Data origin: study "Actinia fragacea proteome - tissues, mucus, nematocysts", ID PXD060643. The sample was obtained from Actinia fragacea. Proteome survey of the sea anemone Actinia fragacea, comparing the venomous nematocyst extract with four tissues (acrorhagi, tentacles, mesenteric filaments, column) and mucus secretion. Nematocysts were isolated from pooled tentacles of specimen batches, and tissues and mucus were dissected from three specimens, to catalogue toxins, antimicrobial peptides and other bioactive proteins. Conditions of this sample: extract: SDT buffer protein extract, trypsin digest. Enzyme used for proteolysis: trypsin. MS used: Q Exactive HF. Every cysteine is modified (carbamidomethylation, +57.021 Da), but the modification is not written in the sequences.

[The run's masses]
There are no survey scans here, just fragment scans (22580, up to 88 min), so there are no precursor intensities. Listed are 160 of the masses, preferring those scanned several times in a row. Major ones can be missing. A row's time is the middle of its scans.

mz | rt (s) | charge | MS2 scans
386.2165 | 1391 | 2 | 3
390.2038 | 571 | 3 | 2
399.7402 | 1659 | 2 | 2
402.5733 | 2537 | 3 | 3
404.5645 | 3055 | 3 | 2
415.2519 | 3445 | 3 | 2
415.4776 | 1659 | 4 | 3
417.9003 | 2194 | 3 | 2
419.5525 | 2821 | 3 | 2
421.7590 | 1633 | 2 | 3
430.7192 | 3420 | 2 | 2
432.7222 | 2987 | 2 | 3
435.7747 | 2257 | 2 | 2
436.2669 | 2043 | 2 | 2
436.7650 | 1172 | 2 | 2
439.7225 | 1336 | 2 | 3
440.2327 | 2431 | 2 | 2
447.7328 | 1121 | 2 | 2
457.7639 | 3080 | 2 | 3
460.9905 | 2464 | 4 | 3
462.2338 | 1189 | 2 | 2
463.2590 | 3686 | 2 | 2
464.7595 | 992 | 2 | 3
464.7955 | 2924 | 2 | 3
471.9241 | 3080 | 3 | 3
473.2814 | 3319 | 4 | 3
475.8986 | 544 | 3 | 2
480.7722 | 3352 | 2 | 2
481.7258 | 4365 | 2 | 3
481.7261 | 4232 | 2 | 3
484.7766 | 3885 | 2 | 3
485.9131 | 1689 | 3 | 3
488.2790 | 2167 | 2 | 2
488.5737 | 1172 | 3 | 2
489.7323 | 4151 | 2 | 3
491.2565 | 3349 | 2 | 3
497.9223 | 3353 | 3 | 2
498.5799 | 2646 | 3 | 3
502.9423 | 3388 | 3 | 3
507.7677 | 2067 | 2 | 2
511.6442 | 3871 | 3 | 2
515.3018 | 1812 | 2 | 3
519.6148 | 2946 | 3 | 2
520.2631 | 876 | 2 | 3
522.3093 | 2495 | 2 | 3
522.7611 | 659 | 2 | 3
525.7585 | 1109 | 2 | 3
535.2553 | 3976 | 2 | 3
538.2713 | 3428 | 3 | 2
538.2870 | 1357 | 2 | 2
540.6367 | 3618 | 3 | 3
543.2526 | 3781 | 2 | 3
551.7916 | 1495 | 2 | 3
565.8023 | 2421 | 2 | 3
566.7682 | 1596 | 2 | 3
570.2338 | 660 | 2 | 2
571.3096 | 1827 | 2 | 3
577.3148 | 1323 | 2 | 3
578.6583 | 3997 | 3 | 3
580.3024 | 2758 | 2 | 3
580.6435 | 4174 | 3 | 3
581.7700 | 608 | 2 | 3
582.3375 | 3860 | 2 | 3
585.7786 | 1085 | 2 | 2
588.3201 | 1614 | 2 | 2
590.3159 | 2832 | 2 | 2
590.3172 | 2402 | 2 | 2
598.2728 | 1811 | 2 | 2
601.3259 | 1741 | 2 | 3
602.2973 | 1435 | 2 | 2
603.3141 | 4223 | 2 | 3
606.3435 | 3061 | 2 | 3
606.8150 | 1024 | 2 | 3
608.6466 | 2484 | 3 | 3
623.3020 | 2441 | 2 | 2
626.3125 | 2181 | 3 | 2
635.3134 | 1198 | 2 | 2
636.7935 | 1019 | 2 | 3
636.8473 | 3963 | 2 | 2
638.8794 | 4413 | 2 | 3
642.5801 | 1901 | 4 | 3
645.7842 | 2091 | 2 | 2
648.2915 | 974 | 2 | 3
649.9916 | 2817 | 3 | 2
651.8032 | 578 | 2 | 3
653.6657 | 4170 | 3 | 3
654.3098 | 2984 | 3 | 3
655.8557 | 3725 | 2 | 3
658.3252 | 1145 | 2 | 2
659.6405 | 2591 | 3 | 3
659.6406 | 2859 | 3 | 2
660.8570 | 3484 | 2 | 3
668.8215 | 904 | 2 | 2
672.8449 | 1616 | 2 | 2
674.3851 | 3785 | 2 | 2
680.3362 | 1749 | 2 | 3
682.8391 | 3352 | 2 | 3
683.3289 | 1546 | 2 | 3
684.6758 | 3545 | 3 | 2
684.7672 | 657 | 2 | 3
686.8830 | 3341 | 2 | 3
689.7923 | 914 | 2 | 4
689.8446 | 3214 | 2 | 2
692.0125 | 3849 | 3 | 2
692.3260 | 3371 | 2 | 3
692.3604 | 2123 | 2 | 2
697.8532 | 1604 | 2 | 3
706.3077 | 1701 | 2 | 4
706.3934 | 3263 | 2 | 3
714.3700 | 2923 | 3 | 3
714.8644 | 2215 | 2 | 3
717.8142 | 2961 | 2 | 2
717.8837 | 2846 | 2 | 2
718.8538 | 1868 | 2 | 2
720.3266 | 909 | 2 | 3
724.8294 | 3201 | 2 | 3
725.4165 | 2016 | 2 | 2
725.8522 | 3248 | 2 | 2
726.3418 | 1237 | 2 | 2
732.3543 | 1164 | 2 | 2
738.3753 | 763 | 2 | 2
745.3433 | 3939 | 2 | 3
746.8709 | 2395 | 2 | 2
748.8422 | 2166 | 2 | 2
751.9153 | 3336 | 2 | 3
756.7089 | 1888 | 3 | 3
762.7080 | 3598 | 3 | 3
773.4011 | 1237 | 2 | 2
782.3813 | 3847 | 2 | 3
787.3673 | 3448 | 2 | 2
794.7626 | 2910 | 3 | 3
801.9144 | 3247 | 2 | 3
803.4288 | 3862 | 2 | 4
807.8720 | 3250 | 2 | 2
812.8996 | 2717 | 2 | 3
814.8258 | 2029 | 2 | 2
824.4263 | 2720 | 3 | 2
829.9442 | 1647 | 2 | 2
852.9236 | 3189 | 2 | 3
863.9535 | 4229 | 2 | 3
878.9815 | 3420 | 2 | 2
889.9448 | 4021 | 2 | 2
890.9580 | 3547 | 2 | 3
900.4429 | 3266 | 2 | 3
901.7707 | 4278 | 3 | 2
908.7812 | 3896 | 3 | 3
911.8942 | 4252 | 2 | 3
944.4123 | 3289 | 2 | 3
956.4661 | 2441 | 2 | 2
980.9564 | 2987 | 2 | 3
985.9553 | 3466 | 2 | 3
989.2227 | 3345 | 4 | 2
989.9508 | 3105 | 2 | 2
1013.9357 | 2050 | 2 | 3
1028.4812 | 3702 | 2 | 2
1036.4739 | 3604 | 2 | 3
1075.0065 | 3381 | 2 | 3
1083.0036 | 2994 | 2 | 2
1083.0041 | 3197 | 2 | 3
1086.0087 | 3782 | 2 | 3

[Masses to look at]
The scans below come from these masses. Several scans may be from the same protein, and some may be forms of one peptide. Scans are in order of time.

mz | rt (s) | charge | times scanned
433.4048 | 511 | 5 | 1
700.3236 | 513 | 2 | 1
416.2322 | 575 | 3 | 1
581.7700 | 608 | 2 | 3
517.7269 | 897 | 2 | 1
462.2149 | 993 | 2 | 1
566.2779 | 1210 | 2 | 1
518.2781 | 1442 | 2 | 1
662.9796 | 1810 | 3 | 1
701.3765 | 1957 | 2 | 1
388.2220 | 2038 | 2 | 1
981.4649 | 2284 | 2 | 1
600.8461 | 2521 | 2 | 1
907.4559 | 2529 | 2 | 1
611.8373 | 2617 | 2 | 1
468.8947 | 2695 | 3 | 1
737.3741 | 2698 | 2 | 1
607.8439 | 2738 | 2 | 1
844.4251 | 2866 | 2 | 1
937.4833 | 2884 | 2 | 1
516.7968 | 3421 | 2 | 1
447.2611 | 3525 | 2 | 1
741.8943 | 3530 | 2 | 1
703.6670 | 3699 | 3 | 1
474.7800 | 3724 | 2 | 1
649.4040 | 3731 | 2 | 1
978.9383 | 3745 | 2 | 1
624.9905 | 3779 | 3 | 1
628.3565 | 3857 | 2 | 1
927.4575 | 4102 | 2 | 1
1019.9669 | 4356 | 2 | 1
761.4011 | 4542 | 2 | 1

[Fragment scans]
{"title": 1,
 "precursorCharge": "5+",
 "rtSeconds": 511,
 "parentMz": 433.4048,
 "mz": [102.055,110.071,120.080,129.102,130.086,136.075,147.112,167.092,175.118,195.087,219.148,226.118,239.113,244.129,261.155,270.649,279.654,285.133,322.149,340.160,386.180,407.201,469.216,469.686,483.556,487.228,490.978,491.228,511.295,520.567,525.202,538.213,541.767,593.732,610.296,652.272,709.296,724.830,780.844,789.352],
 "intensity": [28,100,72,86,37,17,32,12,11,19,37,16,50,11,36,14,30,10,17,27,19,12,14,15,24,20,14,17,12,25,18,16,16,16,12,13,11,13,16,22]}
Possible peptides:
1) TTHFVEGGDHGNREDHINK (98%)
Source protein: Large ribosomal subunit protein uL30 (LOC116297251, A0A6P8I9H4, Actinia tenebrosa)
Peak identities: [(147.112, "y1"), (261.155, "y2"), (511.295, "y4"), (541.767, "y9++"), (610.296, "y10++"), (407.201, "y10+++"), (724.830, "y13++"), (483.556, "y13+++"), (789.352, "y14++"), (340.160, "b3"), (487.228, "b4"), (129.102, "y1-H2O"), (130.086, "y1-NH3"), (244.129, "y2-NH3"), (780.844, "y14-NH3++"), (322.149, "b3-H2O"), (469.216, "b4-H2O"), (167.092, "int HG-CO"), (195.087, "int HG"), (239.113, "int TH"), (285.133, "int HF"), (386.180, "int THF"), (102.055, "imm E"), (110.071, "imm H"), (120.080, "imm F")]

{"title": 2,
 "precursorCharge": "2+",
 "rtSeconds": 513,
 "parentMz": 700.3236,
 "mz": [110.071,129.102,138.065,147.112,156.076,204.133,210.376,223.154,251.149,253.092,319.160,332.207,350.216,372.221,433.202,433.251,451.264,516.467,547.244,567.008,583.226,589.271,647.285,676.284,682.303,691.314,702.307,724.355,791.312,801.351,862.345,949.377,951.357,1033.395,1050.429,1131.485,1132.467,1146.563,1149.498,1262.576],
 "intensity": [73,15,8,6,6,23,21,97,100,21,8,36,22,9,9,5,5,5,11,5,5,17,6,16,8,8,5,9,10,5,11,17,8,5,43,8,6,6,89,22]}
Possible peptides:
1) HLVTSADENNDGK (99%)
Source protein: Reticulocalbin-3 (LOC116294961, A0A6P8HQ76, Actinia tenebrosa)
Peak identities: [(147.112, "y1"), (204.133, "y2"), (319.160, "y3"), (433.202, "y4"), (547.244, "y5"), (676.284, "y6"), (791.312, "y7"), (862.345, "y8"), (949.377, "y9"), (1050.429, "y10"), (1149.498, "y11"), (1262.576, "y12"), (251.149, "b2"), (350.216, "b3"), (451.264, "b4"), (724.355, "b7"), (129.102, "y1-H2O"), (1033.395, "y10-NH3"), (1131.485, "y11-H2O"), (1132.467, "y11-NH3"), (332.207, "b3-H2O"), (433.251, "b4-H2O"), (223.154, "a2"), (691.314, "prec-H2O++"), (110.071, "imm H")]

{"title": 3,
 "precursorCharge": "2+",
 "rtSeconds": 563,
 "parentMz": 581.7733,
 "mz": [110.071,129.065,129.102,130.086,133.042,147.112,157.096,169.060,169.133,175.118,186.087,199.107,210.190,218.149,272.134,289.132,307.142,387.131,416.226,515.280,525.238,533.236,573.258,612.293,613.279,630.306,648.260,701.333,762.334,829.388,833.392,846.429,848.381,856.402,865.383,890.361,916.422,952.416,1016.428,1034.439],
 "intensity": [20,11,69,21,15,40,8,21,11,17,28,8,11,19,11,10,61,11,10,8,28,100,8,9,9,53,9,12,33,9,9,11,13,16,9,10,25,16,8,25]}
Possible peptides:
1) KGESIDPECK (99%)
Source protein: Uncharacterized protein LOC116303290 (LOC116303290, A0A6P8IQW9, Actinia tenebrosa)
Peak identities: [(147.112, "y1"), (307.142, "y2"), (533.236, "y4"), (648.260, "y5"), (848.381, "y7"), (1034.439, "y9"), (515.280, "b5"), (630.306, "b6"), (856.402, "b8"), (1016.428, "b9"), (129.102, "y1-H2O"), (130.086, "y1-NH3"), (289.132, "y2-H2O"), (612.293, "b6-H2O"), (613.279, "b6-NH3"), (573.258, "prec-NH3++"), (387.131, "int PEC"), (133.042, "imm C(cam)")]

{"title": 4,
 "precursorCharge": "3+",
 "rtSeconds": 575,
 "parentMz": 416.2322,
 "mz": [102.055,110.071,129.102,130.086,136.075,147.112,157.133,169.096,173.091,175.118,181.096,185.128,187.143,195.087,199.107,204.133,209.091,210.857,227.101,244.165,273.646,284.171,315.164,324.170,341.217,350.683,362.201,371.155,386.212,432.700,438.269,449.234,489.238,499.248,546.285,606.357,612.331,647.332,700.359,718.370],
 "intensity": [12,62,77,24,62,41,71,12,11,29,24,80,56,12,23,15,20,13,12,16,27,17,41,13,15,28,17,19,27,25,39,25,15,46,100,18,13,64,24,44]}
Possible peptides: no confident match

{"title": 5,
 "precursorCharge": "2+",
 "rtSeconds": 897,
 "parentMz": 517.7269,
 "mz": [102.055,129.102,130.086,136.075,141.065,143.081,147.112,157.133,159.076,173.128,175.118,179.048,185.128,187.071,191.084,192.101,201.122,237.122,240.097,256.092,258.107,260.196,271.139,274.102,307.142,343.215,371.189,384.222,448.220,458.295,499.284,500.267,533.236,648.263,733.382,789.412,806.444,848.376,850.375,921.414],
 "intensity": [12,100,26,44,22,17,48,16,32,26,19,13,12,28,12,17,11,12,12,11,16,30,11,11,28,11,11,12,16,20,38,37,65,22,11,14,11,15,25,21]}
Relative to scan 3, this peptide measures about 128.09 Da lighter. The peaks in common include that scan's y1, y2, y4, y5 and y7.
Possible peptides:
1) GESIDPECK (99%)
Source protein: Uncharacterized protein LOC116303290 (LOC116303290, A0A6P8IQW9, Actinia tenebrosa)
Peak identities: [(147.112, "y1"), (307.142, "y2"), (533.236, "y4"), (648.263, "y5"), (848.376, "y7"), (187.071, "b2"), (274.102, "b3"), (129.102, "y1-H2O"), (130.086, "y1-NH3"), (256.092, "b3-H2O"), (159.076, "a2"), (102.055, "imm E")]

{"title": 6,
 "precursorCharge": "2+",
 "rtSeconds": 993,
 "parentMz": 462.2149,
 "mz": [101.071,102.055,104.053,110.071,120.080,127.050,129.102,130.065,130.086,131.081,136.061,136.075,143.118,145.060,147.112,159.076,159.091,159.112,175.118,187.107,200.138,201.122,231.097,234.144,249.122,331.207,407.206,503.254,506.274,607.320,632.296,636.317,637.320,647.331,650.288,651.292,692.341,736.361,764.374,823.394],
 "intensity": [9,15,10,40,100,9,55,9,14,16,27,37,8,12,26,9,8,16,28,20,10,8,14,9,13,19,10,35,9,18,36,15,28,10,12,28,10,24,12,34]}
Possible peptides:
1) SGFEGDGVR (85%)
Source protein: Nidogen-like (LOC116294355, A0A6P8HN52, Actinia tenebrosa)
Peak identities: [(175.118, "y1"), (331.207, "y3"), (503.254, "y5"), (632.296, "y6"), (145.060, "b2"), (127.050, "b2-H2O"), (102.055, "imm E"), (120.080, "imm F")]

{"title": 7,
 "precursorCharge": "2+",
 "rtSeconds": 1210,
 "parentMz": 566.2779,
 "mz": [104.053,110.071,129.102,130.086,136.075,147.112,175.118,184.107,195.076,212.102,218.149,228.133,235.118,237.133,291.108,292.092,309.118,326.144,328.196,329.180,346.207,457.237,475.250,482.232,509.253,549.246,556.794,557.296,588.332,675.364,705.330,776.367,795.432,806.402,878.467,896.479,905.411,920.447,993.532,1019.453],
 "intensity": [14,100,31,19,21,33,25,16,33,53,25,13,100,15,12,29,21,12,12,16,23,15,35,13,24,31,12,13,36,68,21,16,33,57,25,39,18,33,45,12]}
Possible peptides:
1) NPNMSLEQAK (99%)
Source protein: Proteasome subunit beta (LOC116306406, A0A6P8J431, Actinia tenebrosa)
Peak identities: [(147.112, "y1"), (218.149, "y2"), (346.207, "y3"), (475.250, "y4"), (588.332, "y5"), (675.364, "y6"), (806.402, "y7"), (920.447, "y8"), (509.253, "y9++"), (212.102, "b2"), (326.144, "b3"), (129.102, "y1-H2O"), (130.086, "y1-NH3"), (328.196, "y3-H2O"), (329.180, "y3-NH3"), (457.237, "y4-H2O"), (195.076, "b2-NH3"), (309.118, "b3-NH3"), (184.107, "a2"), (104.053, "imm M")]

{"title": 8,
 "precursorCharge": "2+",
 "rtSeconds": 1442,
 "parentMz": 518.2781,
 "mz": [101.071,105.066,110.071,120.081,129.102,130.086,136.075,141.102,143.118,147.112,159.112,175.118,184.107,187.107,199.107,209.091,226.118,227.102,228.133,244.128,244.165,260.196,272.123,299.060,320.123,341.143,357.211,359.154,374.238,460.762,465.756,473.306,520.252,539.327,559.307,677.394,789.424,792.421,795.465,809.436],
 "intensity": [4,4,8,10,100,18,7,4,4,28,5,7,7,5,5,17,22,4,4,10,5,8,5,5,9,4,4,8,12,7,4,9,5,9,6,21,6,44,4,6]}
Possible peptides:
1) DKDGFVNLK (99%)
Source protein: Reticulocalbin-3 (LOC116294961, A0A6P8HQ76, Actinia tenebrosa)
Peak identities: [(147.112, "y1"), (260.196, "y2"), (374.238, "y3"), (473.306, "y4"), (677.394, "y6"), (792.421, "y7"), (460.762, "y8++"), (244.128, "b2"), (359.154, "b3"), (129.102, "y1-H2O"), (130.086, "y1-NH3"), (357.211, "y3-NH3"), (226.118, "b2-H2O"), (227.102, "b2-NH3"), (341.143, "b3-H2O"), (228.133, "int NL"), (320.123, "int DGF"), (120.081, "imm F")]

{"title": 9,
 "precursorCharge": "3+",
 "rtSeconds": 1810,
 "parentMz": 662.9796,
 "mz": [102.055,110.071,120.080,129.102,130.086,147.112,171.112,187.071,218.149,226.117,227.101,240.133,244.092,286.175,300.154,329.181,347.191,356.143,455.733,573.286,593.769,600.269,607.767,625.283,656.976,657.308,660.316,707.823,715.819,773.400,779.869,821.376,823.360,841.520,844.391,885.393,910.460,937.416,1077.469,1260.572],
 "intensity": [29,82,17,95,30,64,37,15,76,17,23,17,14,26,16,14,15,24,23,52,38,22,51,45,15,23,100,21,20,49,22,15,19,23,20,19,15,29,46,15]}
Possible peptides:
1) LGEEKEEFDHLSPEEAK (99%)
Source protein: Reticulocalbin-3 (LOC116294961, A0A6P8HQ76, Actinia tenebrosa)
Peak identities: [(147.112, "y1"), (218.149, "y2"), (347.191, "y3"), (573.286, "y5"), (660.316, "y6"), (773.400, "y7"), (910.460, "y8"), (455.733, "y8++"), (715.819, "y12++"), (779.869, "y13++"), (844.391, "y14++"), (937.416, "y16++"), (625.283, "y16+++"), (171.112, "b2"), (300.154, "b3"), (1077.469, "b9"), (607.767, "b10++"), (707.823, "b12++"), (885.393, "b15++"), (129.102, "y1-H2O"), (130.086, "y1-NH3"), (329.181, "y3-H2O"), (656.976, "prec-H2O+++"), (657.308, "prec-NH3+++"), (187.071, "int GE"), (227.101, "int PE"), (356.143, "int PEE"), (102.055, "imm E"), (110.071, "imm H"), (120.080, "imm F")]

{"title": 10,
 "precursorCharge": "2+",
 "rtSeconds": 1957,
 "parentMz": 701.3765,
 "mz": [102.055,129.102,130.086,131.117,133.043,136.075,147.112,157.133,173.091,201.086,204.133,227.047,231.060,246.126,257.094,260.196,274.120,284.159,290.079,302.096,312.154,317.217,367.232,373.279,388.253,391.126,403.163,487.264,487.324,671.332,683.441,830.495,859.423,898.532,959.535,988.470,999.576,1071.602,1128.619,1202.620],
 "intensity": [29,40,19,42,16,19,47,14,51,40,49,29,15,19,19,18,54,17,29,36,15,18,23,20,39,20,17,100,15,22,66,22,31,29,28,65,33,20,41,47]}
Possible peptides:
1) ICETSQPVVAIGK (99%)
Source protein: Enoyl-CoA hydratase domain-containing protein 3, mitochondrial (LOC116288256, A0A6P8H669, Actinia tenebrosa)
Peak identities: [(147.112, "y1"), (204.133, "y2"), (317.217, "y3"), (388.253, "y4"), (487.324, "y5"), (683.441, "y7"), (898.532, "y9"), (999.576, "y10"), (1128.619, "y11"), (274.120, "b2"), (403.163, "b3"), (129.102, "y1-H2O"), (130.086, "y1-NH3"), (246.126, "a2"), (367.232, "int PVVA"), (391.126, "int CET"), (102.055, "imm E"), (133.043, "imm C(cam)")]
Likely also present: AEGGEEENTILIK (2+, m/z 701.86): b2 201.086, y2 260.196, y3 373.279, y7 830.495, y8 959.535, y11 1202.620

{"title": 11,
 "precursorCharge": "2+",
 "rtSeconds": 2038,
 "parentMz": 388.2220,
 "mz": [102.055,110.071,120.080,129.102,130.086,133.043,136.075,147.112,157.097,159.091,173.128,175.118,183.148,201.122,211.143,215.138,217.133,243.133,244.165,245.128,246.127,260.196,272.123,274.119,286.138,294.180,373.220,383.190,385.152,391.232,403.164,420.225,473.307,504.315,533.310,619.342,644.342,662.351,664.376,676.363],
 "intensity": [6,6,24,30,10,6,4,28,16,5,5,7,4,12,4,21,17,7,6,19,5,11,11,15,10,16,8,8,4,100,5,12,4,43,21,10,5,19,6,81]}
Possible peptides:
1) VGDLPFK (98%)
Source protein: L-serine deaminase (LOC116301684, A0A6P8IIX2, Actinia tenebrosa)
Peak identities: [(147.112, "y1"), (294.180, "y2"), (391.232, "y3"), (504.315, "y4"), (619.342, "y5"), (676.363, "y6"), (157.097, "b2"), (272.123, "b3"), (130.086, "y1-NH3"), (373.220, "y3-H2O"), (129.102, "a2"), (183.148, "int LP-CO"), (211.143, "int LP"), (217.133, "int PF-CO"), (245.128, "int PF"), (286.138, "int GDL"), (383.190, "int GDLP"), (120.080, "imm F")]

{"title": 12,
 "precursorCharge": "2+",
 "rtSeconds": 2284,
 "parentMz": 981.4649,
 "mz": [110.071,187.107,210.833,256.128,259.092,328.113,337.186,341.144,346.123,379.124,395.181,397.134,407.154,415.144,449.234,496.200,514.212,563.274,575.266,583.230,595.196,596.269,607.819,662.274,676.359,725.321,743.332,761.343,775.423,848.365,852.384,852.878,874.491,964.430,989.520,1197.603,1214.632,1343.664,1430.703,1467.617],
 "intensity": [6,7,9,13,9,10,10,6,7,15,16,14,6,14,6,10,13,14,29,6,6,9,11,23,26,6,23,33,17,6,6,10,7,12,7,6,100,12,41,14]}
Possible peptides:
1) EESSVSEPQDVVLNSTNK (99%)
Source protein: La-related protein 1B-like (LOC116291868, A0A6P8HJB4, Actinia tenebrosa)
Peak identities: [(449.234, "y4"), (563.274, "y5"), (676.359, "y6"), (775.423, "y7"), (874.491, "y8"), (989.520, "y9"), (1214.632, "y11"), (607.819, "y11++"), (1343.664, "y12"), (1430.703, "y13"), (259.092, "b2"), (346.123, "b3"), (1197.603, "y11-NH3"), (328.113, "b3-H2O"), (415.144, "b4-H2O"), (514.212, "b5-H2O"), (187.107, "int SV"), (341.144, "int PQD")]

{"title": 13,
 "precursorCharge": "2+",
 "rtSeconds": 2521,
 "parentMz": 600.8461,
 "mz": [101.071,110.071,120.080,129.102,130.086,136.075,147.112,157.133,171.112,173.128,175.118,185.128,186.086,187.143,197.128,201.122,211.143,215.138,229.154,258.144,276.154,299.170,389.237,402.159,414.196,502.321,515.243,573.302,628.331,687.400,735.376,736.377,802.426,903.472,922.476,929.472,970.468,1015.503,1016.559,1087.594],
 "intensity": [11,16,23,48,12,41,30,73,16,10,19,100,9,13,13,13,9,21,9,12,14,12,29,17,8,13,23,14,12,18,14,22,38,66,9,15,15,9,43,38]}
Possible peptides:
1) IALTDNAIIEK (99%)
Source protein: Large ribosomal subunit protein uL30 (LOC116297251, A0A6P8I9H4, Actinia tenebrosa)
Peak identities: [(147.112, "y1"), (276.154, "y2"), (389.237, "y3"), (502.321, "y4"), (687.400, "y6"), (802.426, "y7"), (903.472, "y8"), (1016.559, "y9"), (1087.594, "y10"), (185.128, "b2"), (628.331, "b6"), (129.102, "y1-H2O"), (130.086, "y1-NH3"), (258.144, "y2-H2O"), (157.133, "a2"), (186.086, "int NA"), (187.143, "int LT-CO"), (197.128, "int LT-H2O"), (215.138, "int LT"), (299.170, "int NAI"), (402.159, "int TDNA"), (414.196, "int DNAI")]

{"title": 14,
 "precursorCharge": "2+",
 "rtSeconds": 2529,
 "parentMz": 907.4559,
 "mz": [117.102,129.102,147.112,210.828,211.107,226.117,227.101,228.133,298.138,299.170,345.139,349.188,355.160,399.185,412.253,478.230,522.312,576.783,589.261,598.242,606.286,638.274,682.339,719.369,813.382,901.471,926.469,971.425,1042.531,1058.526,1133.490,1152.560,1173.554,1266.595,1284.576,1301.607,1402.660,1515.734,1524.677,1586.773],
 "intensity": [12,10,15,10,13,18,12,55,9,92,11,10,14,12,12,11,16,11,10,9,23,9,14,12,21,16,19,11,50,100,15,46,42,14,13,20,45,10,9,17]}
Possible peptides:
1) VQALTQDPNQIQEAMK (99%)
Source protein: La-related protein 1B-like (LOC116291868, A0A6P8HJB4, Actinia tenebrosa)
Peak identities: [(147.112, "y1"), (349.188, "y3"), (478.230, "y4"), (606.286, "y5"), (719.369, "y6"), (1058.526, "y9"), (1173.554, "y10"), (1301.607, "y11"), (1402.660, "y12"), (1515.734, "y13"), (1586.773, "y14"), (228.133, "b2"), (299.170, "b3"), (412.253, "b4"), (129.102, "y1-H2O"), (589.261, "y5-NH3"), (1284.576, "y11-NH3"), (211.107, "b2-NH3"), (345.139, "int TQD")]

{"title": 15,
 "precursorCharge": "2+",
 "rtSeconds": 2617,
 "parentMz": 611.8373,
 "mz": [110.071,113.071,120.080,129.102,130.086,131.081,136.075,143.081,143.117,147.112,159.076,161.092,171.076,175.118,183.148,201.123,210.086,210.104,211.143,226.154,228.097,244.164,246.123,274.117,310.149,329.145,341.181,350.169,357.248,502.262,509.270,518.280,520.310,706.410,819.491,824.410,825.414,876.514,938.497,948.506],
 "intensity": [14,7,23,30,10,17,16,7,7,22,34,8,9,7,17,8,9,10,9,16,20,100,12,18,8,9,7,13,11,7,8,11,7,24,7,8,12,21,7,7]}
Possible peptides:
1) ASSTGLSVYIPK (99%)
Source protein: dCMP deaminase (LOC116304817, A0A6P8ITV8, Actinia tenebrosa)
Peak identities: [(147.112, "y1"), (244.164, "y2"), (357.248, "y3"), (520.310, "y4"), (706.410, "y6"), (819.491, "y7"), (876.514, "y8"), (159.076, "b2"), (129.102, "y1-H2O"), (130.086, "y1-NH3"), (226.154, "y2-H2O"), (228.097, "b3-H2O"), (329.145, "b4-H2O"), (131.081, "a2"), (183.148, "int IP-CO"), (201.123, "int LS"), (211.143, "int IP"), (350.169, "int SVY"), (136.075, "imm Y")]

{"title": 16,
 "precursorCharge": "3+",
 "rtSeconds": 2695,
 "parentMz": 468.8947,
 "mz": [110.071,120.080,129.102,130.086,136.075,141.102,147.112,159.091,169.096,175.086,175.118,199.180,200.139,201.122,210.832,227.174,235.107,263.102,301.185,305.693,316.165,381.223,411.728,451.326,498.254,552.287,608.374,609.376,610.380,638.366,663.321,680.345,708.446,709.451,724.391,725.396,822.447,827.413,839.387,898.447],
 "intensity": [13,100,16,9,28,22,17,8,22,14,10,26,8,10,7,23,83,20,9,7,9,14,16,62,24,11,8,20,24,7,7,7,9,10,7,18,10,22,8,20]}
Possible peptides:
1) DFFPAFQGNPHK (99%)
Source protein: Guanine nucleotide-binding protein subunit alpha-12-like (LOC116298423, A0A6P8I5V9, Actinia tenebrosa)
Peak identities: [(147.112, "y1"), (381.223, "y3"), (552.287, "y5"), (680.345, "y6"), (827.413, "y7"), (898.447, "y8"), (498.254, "y9++"), (263.102, "b2"), (129.102, "y1-H2O"), (130.086, "y1-NH3"), (663.321, "y6-NH3"), (235.107, "a2"), (141.102, "int PA-CO"), (169.096, "int PA"), (316.165, "int FPA"), (110.071, "imm H"), (120.080, "imm F")]

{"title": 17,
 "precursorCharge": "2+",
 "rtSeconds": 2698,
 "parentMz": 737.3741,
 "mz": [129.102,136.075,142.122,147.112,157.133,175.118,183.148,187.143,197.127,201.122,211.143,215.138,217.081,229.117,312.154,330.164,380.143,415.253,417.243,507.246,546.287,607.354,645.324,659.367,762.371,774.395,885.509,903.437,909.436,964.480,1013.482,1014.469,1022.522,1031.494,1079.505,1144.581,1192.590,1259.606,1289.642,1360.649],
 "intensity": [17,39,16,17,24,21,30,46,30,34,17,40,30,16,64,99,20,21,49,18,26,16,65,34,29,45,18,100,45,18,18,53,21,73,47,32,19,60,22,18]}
Possible peptides: none found

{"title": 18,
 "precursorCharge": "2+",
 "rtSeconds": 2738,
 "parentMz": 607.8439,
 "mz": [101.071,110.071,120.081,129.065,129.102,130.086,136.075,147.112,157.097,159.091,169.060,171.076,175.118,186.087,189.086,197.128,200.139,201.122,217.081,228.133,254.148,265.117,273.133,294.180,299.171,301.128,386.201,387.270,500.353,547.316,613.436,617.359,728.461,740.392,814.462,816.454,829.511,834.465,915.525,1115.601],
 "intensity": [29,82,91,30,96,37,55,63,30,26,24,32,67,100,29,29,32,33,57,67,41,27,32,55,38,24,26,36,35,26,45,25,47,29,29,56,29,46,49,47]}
Possible peptides:
1) VGDNTDLIVIR (99%)
Source protein: Adenylosuccinate lyase (LOC116302052, A0A6P8IJY9, Actinia tenebrosa)
Peak identities: [(175.118, "y1"), (387.270, "y3"), (500.353, "y4"), (613.436, "y5"), (728.461, "y6"), (829.511, "y7"), (1115.601, "y10"), (157.097, "b2"), (129.102, "a2")]

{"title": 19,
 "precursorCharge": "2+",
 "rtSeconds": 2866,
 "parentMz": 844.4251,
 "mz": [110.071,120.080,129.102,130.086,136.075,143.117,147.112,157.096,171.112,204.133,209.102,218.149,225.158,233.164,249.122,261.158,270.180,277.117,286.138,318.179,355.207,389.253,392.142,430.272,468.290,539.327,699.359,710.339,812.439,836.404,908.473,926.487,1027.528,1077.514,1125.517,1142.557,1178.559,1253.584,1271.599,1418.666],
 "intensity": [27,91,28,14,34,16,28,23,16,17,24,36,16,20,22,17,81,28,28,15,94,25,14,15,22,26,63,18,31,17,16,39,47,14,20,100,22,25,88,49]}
Possible peptides:
1) VGLFEDTNLCAIHAK (99%)
Source protein: Histone H3-like (LOC116289405, A0A6P8HHT6, Actinia tenebrosa)
Peak identities: [(147.112, "y1"), (218.149, "y2"), (355.207, "y3"), (468.290, "y4"), (539.327, "y5"), (699.359, "y6"), (812.439, "y7"), (926.487, "y8"), (1027.528, "y9"), (1142.557, "y10"), (1271.599, "y11"), (1418.666, "y12"), (157.096, "b2"), (270.180, "b3"), (130.086, "y1-NH3"), (1253.584, "y11-H2O"), (129.102, "a2"), (143.117, "int GL-CO"), (171.112, "int GL"), (209.102, "int HA"), (233.164, "int LF-CO"), (249.122, "int FE-CO"), (261.158, "int LF"), (277.117, "int FE"), (318.179, "int GLF"), (392.142, "int FED"), (110.071, "imm H"), (120.080, "imm F")]

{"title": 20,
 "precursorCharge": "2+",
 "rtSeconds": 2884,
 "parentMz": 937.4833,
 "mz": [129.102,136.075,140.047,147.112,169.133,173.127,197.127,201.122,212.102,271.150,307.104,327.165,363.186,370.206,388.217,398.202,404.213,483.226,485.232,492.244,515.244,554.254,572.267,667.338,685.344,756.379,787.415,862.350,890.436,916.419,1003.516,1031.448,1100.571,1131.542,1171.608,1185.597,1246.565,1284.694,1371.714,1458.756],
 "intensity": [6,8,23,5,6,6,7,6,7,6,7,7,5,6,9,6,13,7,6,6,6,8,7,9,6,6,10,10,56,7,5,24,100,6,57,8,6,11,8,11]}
Possible peptides:
1) GLSSASSIAPLPTGCSAGLK (90%)
Source protein: Protein PRRC1-like (LOC116297465, A0A6P8HYT2, Actinia tenebrosa)
Peak identities: [(147.112, "y1"), (890.436, "y9"), (1003.516, "y10"), (1100.571, "y11"), (1171.608, "y12"), (1284.694, "y13"), (1371.714, "y14"), (1458.756, "y15"), (129.102, "y1-H2O"), (327.165, "b4-H2O"), (398.202, "b5-H2O"), (485.232, "b6-H2O"), (572.267, "b7-H2O"), (685.344, "b8-H2O"), (756.379, "b9-H2O"), (173.127, "int LS-CO"), (201.122, "int LS")]

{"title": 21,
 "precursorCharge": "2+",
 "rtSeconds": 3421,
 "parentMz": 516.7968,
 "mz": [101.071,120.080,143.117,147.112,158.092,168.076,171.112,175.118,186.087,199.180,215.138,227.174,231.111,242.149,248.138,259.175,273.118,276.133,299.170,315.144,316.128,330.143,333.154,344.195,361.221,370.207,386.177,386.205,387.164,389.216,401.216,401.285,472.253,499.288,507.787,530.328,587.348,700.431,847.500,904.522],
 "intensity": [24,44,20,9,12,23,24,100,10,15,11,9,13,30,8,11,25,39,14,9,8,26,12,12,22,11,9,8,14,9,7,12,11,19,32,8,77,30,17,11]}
Possible peptides:
1) QGFLGEILR (99%)
Source protein: Uncharacterized protein LOC116300779 isoform X1 (LOC116300779, A0A6P8IFP2, Actinia tenebrosa)
Peak identities: [(175.118, "y1"), (401.285, "y3"), (530.328, "y4"), (587.348, "y5"), (700.431, "y6"), (847.500, "y7"), (904.522, "y8"), (186.087, "b2"), (333.154, "b3"), (168.076, "b2-H2O"), (315.144, "b3-H2O"), (316.128, "b3-NH3"), (101.071, "a1"), (158.092, "a2"), (507.787, "prec-H2O++"), (143.117, "int LG-CO"), (171.112, "int LG"), (199.180, "int IL-CO"), (227.174, "int IL"), (120.080, "imm F")]

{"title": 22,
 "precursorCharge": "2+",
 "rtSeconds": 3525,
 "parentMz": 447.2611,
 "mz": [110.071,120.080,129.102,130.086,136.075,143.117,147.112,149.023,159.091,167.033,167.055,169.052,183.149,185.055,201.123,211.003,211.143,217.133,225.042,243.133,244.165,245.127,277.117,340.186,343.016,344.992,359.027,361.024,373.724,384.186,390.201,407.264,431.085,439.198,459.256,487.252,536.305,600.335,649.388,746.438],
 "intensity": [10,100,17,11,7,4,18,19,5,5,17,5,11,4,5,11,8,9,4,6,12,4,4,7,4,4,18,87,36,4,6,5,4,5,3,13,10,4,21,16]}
Possible peptides:
1) FPLEFLK (99%)
Source protein: Transportin-3 (LOC116301047, A0A6P8IGQ5, Actinia tenebrosa)
Peak identities: [(147.112, "y1"), (407.264, "y3"), (536.305, "y4"), (649.388, "y5"), (746.438, "y6"), (373.724, "y6++"), (245.127, "b2"), (487.252, "b4"), (129.102, "y1-H2O"), (130.086, "y1-NH3"), (217.133, "a2"), (459.256, "a4"), (183.149, "int PL-CO"), (211.143, "int PL"), (243.133, "int LE"), (277.117, "int EF"), (340.186, "int PLE"), (390.201, "int LEF"), (600.335, "int PLEFL"), (120.080, "imm F")]

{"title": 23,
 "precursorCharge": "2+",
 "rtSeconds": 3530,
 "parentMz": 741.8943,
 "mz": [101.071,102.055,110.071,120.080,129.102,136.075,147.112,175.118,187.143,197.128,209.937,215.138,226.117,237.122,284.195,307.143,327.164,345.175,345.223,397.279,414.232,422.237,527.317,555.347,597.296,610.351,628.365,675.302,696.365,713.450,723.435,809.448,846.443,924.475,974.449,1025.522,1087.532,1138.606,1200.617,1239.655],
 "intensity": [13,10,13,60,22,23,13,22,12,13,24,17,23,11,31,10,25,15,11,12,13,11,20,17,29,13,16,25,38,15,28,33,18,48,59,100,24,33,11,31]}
Possible peptides:
1) GSVTLTDIVTASYR (99%)
Source protein: L-serine deaminase (LOC116301684, A0A6P8IIX2, Actinia tenebrosa)
Peak identities: [(175.118, "y1"), (597.296, "y5"), (696.365, "y6"), (809.448, "y7"), (924.475, "y8"), (1025.522, "y9"), (1138.606, "y10"), (1239.655, "y11"), (345.175, "b4"), (226.117, "b3-H2O"), (327.164, "b4-H2O"), (187.143, "int TL-CO"), (197.128, "int TL-H2O"), (215.138, "int TL"), (136.075, "imm Y")]

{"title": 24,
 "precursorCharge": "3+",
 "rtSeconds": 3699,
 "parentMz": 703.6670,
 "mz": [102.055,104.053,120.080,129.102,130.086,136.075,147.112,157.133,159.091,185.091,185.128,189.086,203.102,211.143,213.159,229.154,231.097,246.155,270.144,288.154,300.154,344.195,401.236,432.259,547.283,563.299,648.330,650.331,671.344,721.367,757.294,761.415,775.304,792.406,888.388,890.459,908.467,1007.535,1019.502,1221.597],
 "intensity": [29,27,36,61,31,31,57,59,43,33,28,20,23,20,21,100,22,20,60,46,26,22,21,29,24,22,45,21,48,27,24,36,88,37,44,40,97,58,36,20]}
Possible peptides:
1) DTDKDEAITTEELTDWVK (99%)
Source protein: Reticulocalbin-3 (LOC116294961, A0A6P8HQ76, Actinia tenebrosa)
Peak identities: [(147.112, "y1"), (432.259, "y3"), (547.283, "y4"), (648.330, "y5"), (761.415, "y6"), (890.459, "y7"), (1019.502, "y8"), (1221.597, "y10"), (775.304, "b7"), (888.388, "b8"), (129.102, "y1-H2O"), (130.086, "y1-NH3"), (229.154, "y2-NH3"), (757.294, "b7-H2O"), (189.086, "a2"), (157.133, "int AI-CO"), (185.091, "int TT-H2O"), (185.128, "int AI"), (203.102, "int TT"), (231.097, "int TE"), (102.055, "imm E"), (159.091, "imm W")]

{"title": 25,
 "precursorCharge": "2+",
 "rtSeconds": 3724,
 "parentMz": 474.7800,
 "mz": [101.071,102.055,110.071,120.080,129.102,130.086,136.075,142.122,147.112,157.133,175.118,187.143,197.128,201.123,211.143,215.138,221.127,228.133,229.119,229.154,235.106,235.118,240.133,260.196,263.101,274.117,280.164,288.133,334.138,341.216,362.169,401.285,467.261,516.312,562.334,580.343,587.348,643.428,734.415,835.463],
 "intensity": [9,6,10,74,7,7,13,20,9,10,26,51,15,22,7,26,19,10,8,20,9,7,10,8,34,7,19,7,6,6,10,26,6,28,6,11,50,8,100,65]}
Possible peptides:
1) ITFADLIR (99%)
Source protein: Uncharacterized protein LOC116307644 (LOC116307644, A0A6P8J2I9, Actinia tenebrosa)
Peak identities: [(175.118, "y1"), (401.285, "y3"), (516.312, "y4"), (587.348, "y5"), (734.415, "y6"), (835.463, "y7"), (215.138, "b2"), (197.128, "b2-H2O"), (187.143, "a2"), (201.123, "int DL-CO"), (229.119, "int DL"), (334.138, "int FAD"), (120.080, "imm F")]

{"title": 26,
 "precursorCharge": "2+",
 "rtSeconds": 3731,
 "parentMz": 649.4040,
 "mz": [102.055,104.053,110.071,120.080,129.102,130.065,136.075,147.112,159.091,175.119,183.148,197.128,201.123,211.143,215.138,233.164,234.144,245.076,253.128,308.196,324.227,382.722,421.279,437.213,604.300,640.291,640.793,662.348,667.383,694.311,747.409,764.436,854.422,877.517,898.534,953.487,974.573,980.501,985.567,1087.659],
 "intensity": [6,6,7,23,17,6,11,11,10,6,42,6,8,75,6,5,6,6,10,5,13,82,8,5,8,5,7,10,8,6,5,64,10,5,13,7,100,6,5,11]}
Possible peptides:
1) IPIPIPPLANPR (95%)
Source protein: Uncharacterized protein LOC116292089 (LOC116292089, A0A6P8HFK0, Actinia tenebrosa)
Peak identities: [(175.119, "y1"), (667.383, "y6"), (764.436, "y7"), (382.722, "y7++"), (877.517, "y8"), (974.573, "y9"), (1087.659, "y10"), (211.143, "b2"), (324.227, "b3"), (421.279, "b4"), (747.409, "y7-NH3"), (183.148, "a2"), (308.196, "int PIP")]

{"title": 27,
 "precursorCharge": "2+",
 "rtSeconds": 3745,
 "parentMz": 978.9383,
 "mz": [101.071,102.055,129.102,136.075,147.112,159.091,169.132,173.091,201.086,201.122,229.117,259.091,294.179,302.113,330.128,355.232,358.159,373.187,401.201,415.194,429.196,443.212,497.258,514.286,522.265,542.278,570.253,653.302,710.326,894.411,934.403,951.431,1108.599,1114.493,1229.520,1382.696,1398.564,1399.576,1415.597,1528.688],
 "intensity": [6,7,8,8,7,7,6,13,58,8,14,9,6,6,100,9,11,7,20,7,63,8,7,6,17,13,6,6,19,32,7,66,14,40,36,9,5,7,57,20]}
Possible peptides: no peptide assigned

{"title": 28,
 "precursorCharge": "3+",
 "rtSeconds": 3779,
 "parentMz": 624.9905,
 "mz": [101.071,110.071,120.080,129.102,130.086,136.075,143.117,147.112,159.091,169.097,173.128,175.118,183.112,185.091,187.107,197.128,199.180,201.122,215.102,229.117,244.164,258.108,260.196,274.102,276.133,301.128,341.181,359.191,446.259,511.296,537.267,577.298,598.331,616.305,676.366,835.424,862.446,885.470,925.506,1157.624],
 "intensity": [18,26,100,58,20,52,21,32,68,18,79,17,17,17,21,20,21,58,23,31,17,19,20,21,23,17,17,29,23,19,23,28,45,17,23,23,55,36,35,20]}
Possible peptides:
1) VDLDCLSALSSLGASVHK with an M+1 precursor (60%)
Source protein: Adenylosuccinate lyase (LOC116302052, A0A6P8IJY9, Actinia tenebrosa), if the peptide is right
Peak identities: [(147.112, "y1"), (598.331, "y6"), (885.470, "y9"), (215.102, "b2"), (129.102, "y1-H2O"), (130.086, "y1-NH3"), (187.107, "a2"), (110.071, "imm H")]

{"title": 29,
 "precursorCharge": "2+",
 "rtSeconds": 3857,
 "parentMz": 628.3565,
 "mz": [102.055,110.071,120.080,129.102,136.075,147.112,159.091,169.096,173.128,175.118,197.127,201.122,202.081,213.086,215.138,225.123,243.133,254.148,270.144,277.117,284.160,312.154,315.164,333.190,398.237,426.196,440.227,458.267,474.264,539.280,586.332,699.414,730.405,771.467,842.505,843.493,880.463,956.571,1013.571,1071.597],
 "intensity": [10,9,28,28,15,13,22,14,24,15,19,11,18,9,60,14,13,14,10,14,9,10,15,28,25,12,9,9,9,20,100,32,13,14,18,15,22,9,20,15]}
Possible peptides:
1) ELSNLLPGVWK (99%)
Source protein: Uncharacterized protein LOC116292464 (LOC116292464, A0A6P8HL40, Actinia tenebrosa)
Peak identities: [(147.112, "y1"), (333.190, "y2"), (586.332, "y5"), (699.414, "y6"), (1013.571, "y9"), (243.133, "b2"), (129.102, "y1-H2O"), (398.237, "y7-NH3++"), (225.123, "b2-H2O"), (312.154, "b3-H2O"), (426.196, "b4-H2O"), (539.280, "b5-H2O"), (102.055, "a1"), (215.138, "a2"), (173.128, "int LS-CO"), (201.122, "int LS"), (202.081, "int SN"), (254.148, "int PGV"), (315.164, "int LSN"), (440.227, "int PGVW"), (159.091, "imm W")]

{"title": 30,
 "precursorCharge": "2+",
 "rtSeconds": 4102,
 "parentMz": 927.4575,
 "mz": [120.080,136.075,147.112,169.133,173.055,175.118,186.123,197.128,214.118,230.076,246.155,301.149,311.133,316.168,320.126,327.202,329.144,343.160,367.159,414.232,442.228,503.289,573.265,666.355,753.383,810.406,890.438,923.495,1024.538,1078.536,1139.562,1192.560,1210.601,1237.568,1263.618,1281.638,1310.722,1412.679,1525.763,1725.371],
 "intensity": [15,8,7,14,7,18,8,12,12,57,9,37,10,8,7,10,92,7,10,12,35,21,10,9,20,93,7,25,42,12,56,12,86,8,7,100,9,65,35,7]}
Possible peptides:
1) DGGVLMAADTLGSYGSLAR (99%)
Source protein: Proteasome subunit beta (LOC116306406, A0A6P8J431, Actinia tenebrosa)
Peak identities: [(175.118, "y1"), (246.155, "y2"), (503.289, "y5"), (666.355, "y6"), (753.383, "y7"), (810.406, "y8"), (923.495, "y9"), (1024.538, "y10"), (1139.562, "y11"), (1210.601, "y12"), (1281.638, "y13"), (1412.679, "y14"), (1525.763, "y15"), (173.055, "b2"), (230.076, "b3"), (329.144, "b4"), (442.228, "b5"), (573.265, "b6"), (1263.618, "y13-H2O"), (311.133, "b4-H2O"), (301.149, "a4"), (414.232, "a5"), (214.118, "int GGV"), (316.168, "int LMA"), (327.202, "int GGVL"), (136.075, "imm Y")]

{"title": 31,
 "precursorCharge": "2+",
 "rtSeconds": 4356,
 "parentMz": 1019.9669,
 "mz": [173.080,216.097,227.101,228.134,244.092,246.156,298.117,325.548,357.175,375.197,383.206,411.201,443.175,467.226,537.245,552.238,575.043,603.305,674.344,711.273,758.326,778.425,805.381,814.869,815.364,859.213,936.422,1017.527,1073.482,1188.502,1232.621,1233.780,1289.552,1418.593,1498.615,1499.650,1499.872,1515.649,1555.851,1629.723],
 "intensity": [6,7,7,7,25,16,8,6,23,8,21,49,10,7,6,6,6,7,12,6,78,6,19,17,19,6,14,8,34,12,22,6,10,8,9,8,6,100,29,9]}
Possible peptides:
1) (pyro)-QWILPETDHMMAVEEAR (99%)
Source protein: Reticulocalbin-3 (LOC116294961, A0A6P8HQ76, Actinia tenebrosa)
Peak identities: [(246.156, "y2"), (375.197, "y3"), (603.305, "y5"), (674.344, "y6"), (805.381, "y7"), (936.422, "y8"), (1073.482, "y9"), (537.245, "y9++"), (1188.502, "y10"), (1289.552, "y11"), (1418.593, "y12"), (1515.649, "y13"), (758.326, "y13++"), (814.869, "y14++"), (298.117, "b2"), (411.201, "b3"), (1498.615, "y13-NH3"), (383.206, "a3"), (227.101, "int PE"), (443.175, "int PETD"), (711.273, "int PETDHM"), (815.364, "y14++ iso1")]

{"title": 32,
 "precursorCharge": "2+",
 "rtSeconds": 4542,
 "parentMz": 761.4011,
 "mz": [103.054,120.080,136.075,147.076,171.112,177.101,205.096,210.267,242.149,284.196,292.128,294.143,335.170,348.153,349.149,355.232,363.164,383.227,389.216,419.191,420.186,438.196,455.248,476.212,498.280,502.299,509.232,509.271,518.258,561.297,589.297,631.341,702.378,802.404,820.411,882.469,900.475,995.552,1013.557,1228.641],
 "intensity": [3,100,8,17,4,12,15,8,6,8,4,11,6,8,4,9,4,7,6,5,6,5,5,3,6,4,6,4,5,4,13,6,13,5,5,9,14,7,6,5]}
Possible peptides:
1) IGIAFEAPTIASGFGA (99%)
Source protein: Proteasome subunit beta (LOC116306406, A0A6P8J431, Actinia tenebrosa)
Peak identities: [(147.076, "y2"), (294.143, "y3"), (438.196, "y5"), (509.232, "y6"), (820.411, "y9"), (171.112, "b2"), (284.196, "b3"), (355.232, "b4"), (502.299, "b5"), (631.341, "b6"), (702.378, "b7"), (900.475, "b9"), (1013.557, "b10"), (1228.641, "b13"), (420.186, "y5-H2O"), (802.404, "y9-H2O"), (882.469, "b9-H2O"), (995.552, "b10-H2O"), (177.101, "int GF-CO"), (205.096, "int GF"), (242.149, "int GIA"), (292.128, "int SGF"), (348.153, "int AFE"), (349.149, "int SGFG"), (363.164, "int ASGF"), (383.227, "int APTI"), (389.216, "int GIAF"), (419.191, "int AFEA"), (120.080, "imm F")]

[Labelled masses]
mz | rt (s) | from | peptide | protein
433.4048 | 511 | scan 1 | TTHFVEGGDHGNREDHINK | Large ribosomal subunit protein uL30 (A0A6P8I9H4)
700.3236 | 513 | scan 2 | HLVTSADENNDGK | Reticulocalbin-3 (A0A6P8HQ76)
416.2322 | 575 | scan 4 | unassigned | -
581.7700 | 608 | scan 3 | KGESIDPECK | Uncharacterized protein LOC116303290 (A0A6P8IQW9)
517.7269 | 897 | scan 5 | GESIDPECK | Uncharacterized protein LOC116303290 (A0A6P8IQW9)
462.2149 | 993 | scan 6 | SGFEGDGVR | Nidogen-like (A0A6P8HN52)
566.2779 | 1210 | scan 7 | NPNMSLEQAK | Proteasome subunit beta (A0A6P8J431)
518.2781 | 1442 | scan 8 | DKDGFVNLK | Reticulocalbin-3 (A0A6P8HQ76)
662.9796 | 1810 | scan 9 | LGEEKEEFDHLSPEEAK | Reticulocalbin-3 (A0A6P8HQ76)
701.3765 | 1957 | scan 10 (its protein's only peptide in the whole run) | ICETSQPVVAIGK | Enoyl-CoA hydratase domain-containing protein 3, mitochondrial (A0A6P8H669) (rests on one peptide)
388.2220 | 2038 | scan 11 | VGDLPFK | L-serine deaminase (A0A6P8IIX2)
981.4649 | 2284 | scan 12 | EESSVSEPQDVVLNSTNK | La-related protein 1B-like (A0A6P8HJB4)
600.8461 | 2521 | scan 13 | IALTDNAIIEK | Large ribosomal subunit protein uL30 (A0A6P8I9H4)
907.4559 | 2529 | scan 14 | VQALTQDPNQIQEAMK | La-related protein 1B-like (A0A6P8HJB4)
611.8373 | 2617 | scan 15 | ASSTGLSVYIPK | dCMP deaminase (A0A6P8ITV8)
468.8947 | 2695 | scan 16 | DFFPAFQGNPHK | Guanine nucleotide-binding protein subunit alpha-12-like (A0A6P8I5V9)
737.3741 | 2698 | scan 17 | unassigned | -
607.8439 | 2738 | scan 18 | VGDNTDLIVIR | Adenylosuccinate lyase (A0A6P8IJY9)
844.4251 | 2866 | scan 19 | VGLFEDTNLCAIHAK | Histone H3-like (A0A6P8HHT6)
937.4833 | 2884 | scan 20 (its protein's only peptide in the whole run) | GLSSASSIAPLPTGCSAGLK | Protein PRRC1-like (A0A6P8HYT2) (rests on one peptide)
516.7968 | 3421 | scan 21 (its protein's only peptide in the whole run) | QGFLGEILR | Uncharacterized protein LOC116300779 isoform X1 (A0A6P8IFP2) (rests on one peptide)
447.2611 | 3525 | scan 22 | FPLEFLK | Transportin-3 (A0A6P8IGQ5)
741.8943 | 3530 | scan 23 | GSVTLTDIVTASYR | L-serine deaminase (A0A6P8IIX2)
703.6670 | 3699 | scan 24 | DTDKDEAITTEELTDWVK | Reticulocalbin-3 (A0A6P8HQ76)
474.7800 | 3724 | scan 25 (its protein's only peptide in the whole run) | ITFADLIR | Uncharacterized protein LOC116307644 (A0A6P8J2I9) (rests on one peptide)
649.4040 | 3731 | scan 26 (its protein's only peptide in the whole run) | IPIPIPPLANPR | Uncharacterized protein LOC116292089 (A0A6P8HFK0) (rests on one peptide)
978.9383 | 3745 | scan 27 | unassigned | -
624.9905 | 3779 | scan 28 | VDLDCLSALSSLGASVHK with an M+1 precursor (uncertain) | Adenylosuccinate lyase (A0A6P8IJY9), if the peptide is right
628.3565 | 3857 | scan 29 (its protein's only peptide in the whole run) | ELSNLLPGVWK | Uncharacterized protein LOC116292464 (A0A6P8HL40) (rests on one peptide)
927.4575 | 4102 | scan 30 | DGGVLMAADTLGSYGSLAR | Proteasome subunit beta (A0A6P8J431)
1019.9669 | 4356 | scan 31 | (pyro)-QWILPETDHMMAVEEAR | Reticulocalbin-3 (A0A6P8HQ76)
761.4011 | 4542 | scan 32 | IGIAFEAPTIASGFGA | Proteasome subunit beta (A0A6P8J431)

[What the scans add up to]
- Scans 1 and 13: 2 peptides of Large ribosomal subunit protein uL30 (LOC116297251, A0A6P8I9H4, Actinia tenebrosa). These scans cover residues 164-174 and 221-239 of its 245 residues.
- Scans 2, 8, 9, 24 and 31: 5 peptides of Reticulocalbin-3 (LOC116294961, A0A6P8HQ76, Actinia tenebrosa). These scans cover residues 55-71, 82-99, 199-207 and 251-280 of its 310 residues.
- Scans 3 and 5: 2 peptides of Uncharacterized protein LOC116303290 (LOC116303290, A0A6P8IQW9, Actinia tenebrosa). These scans cover residues 115-124 of its 210 residues.
- Scans 7, 30 and 32: 3 peptides of Proteasome subunit beta (LOC116306406, A0A6P8J431, Actinia tenebrosa). These scans cover residues 60-78, 171-186 and 200-209 of its 262 residues.
- Scans 11 and 23: 2 peptides of L-serine deaminase (LOC116301684, A0A6P8IIX2, Actinia tenebrosa). These scans cover residues 138-151 and 377-383 of its 549 residues.
- Scans 12 and 14: 2 peptides of La-related protein 1B-like (LOC116291868, A0A6P8HJB4, Actinia tenebrosa). These scans cover residues 17-34 and 359-374 of its 1206 residues.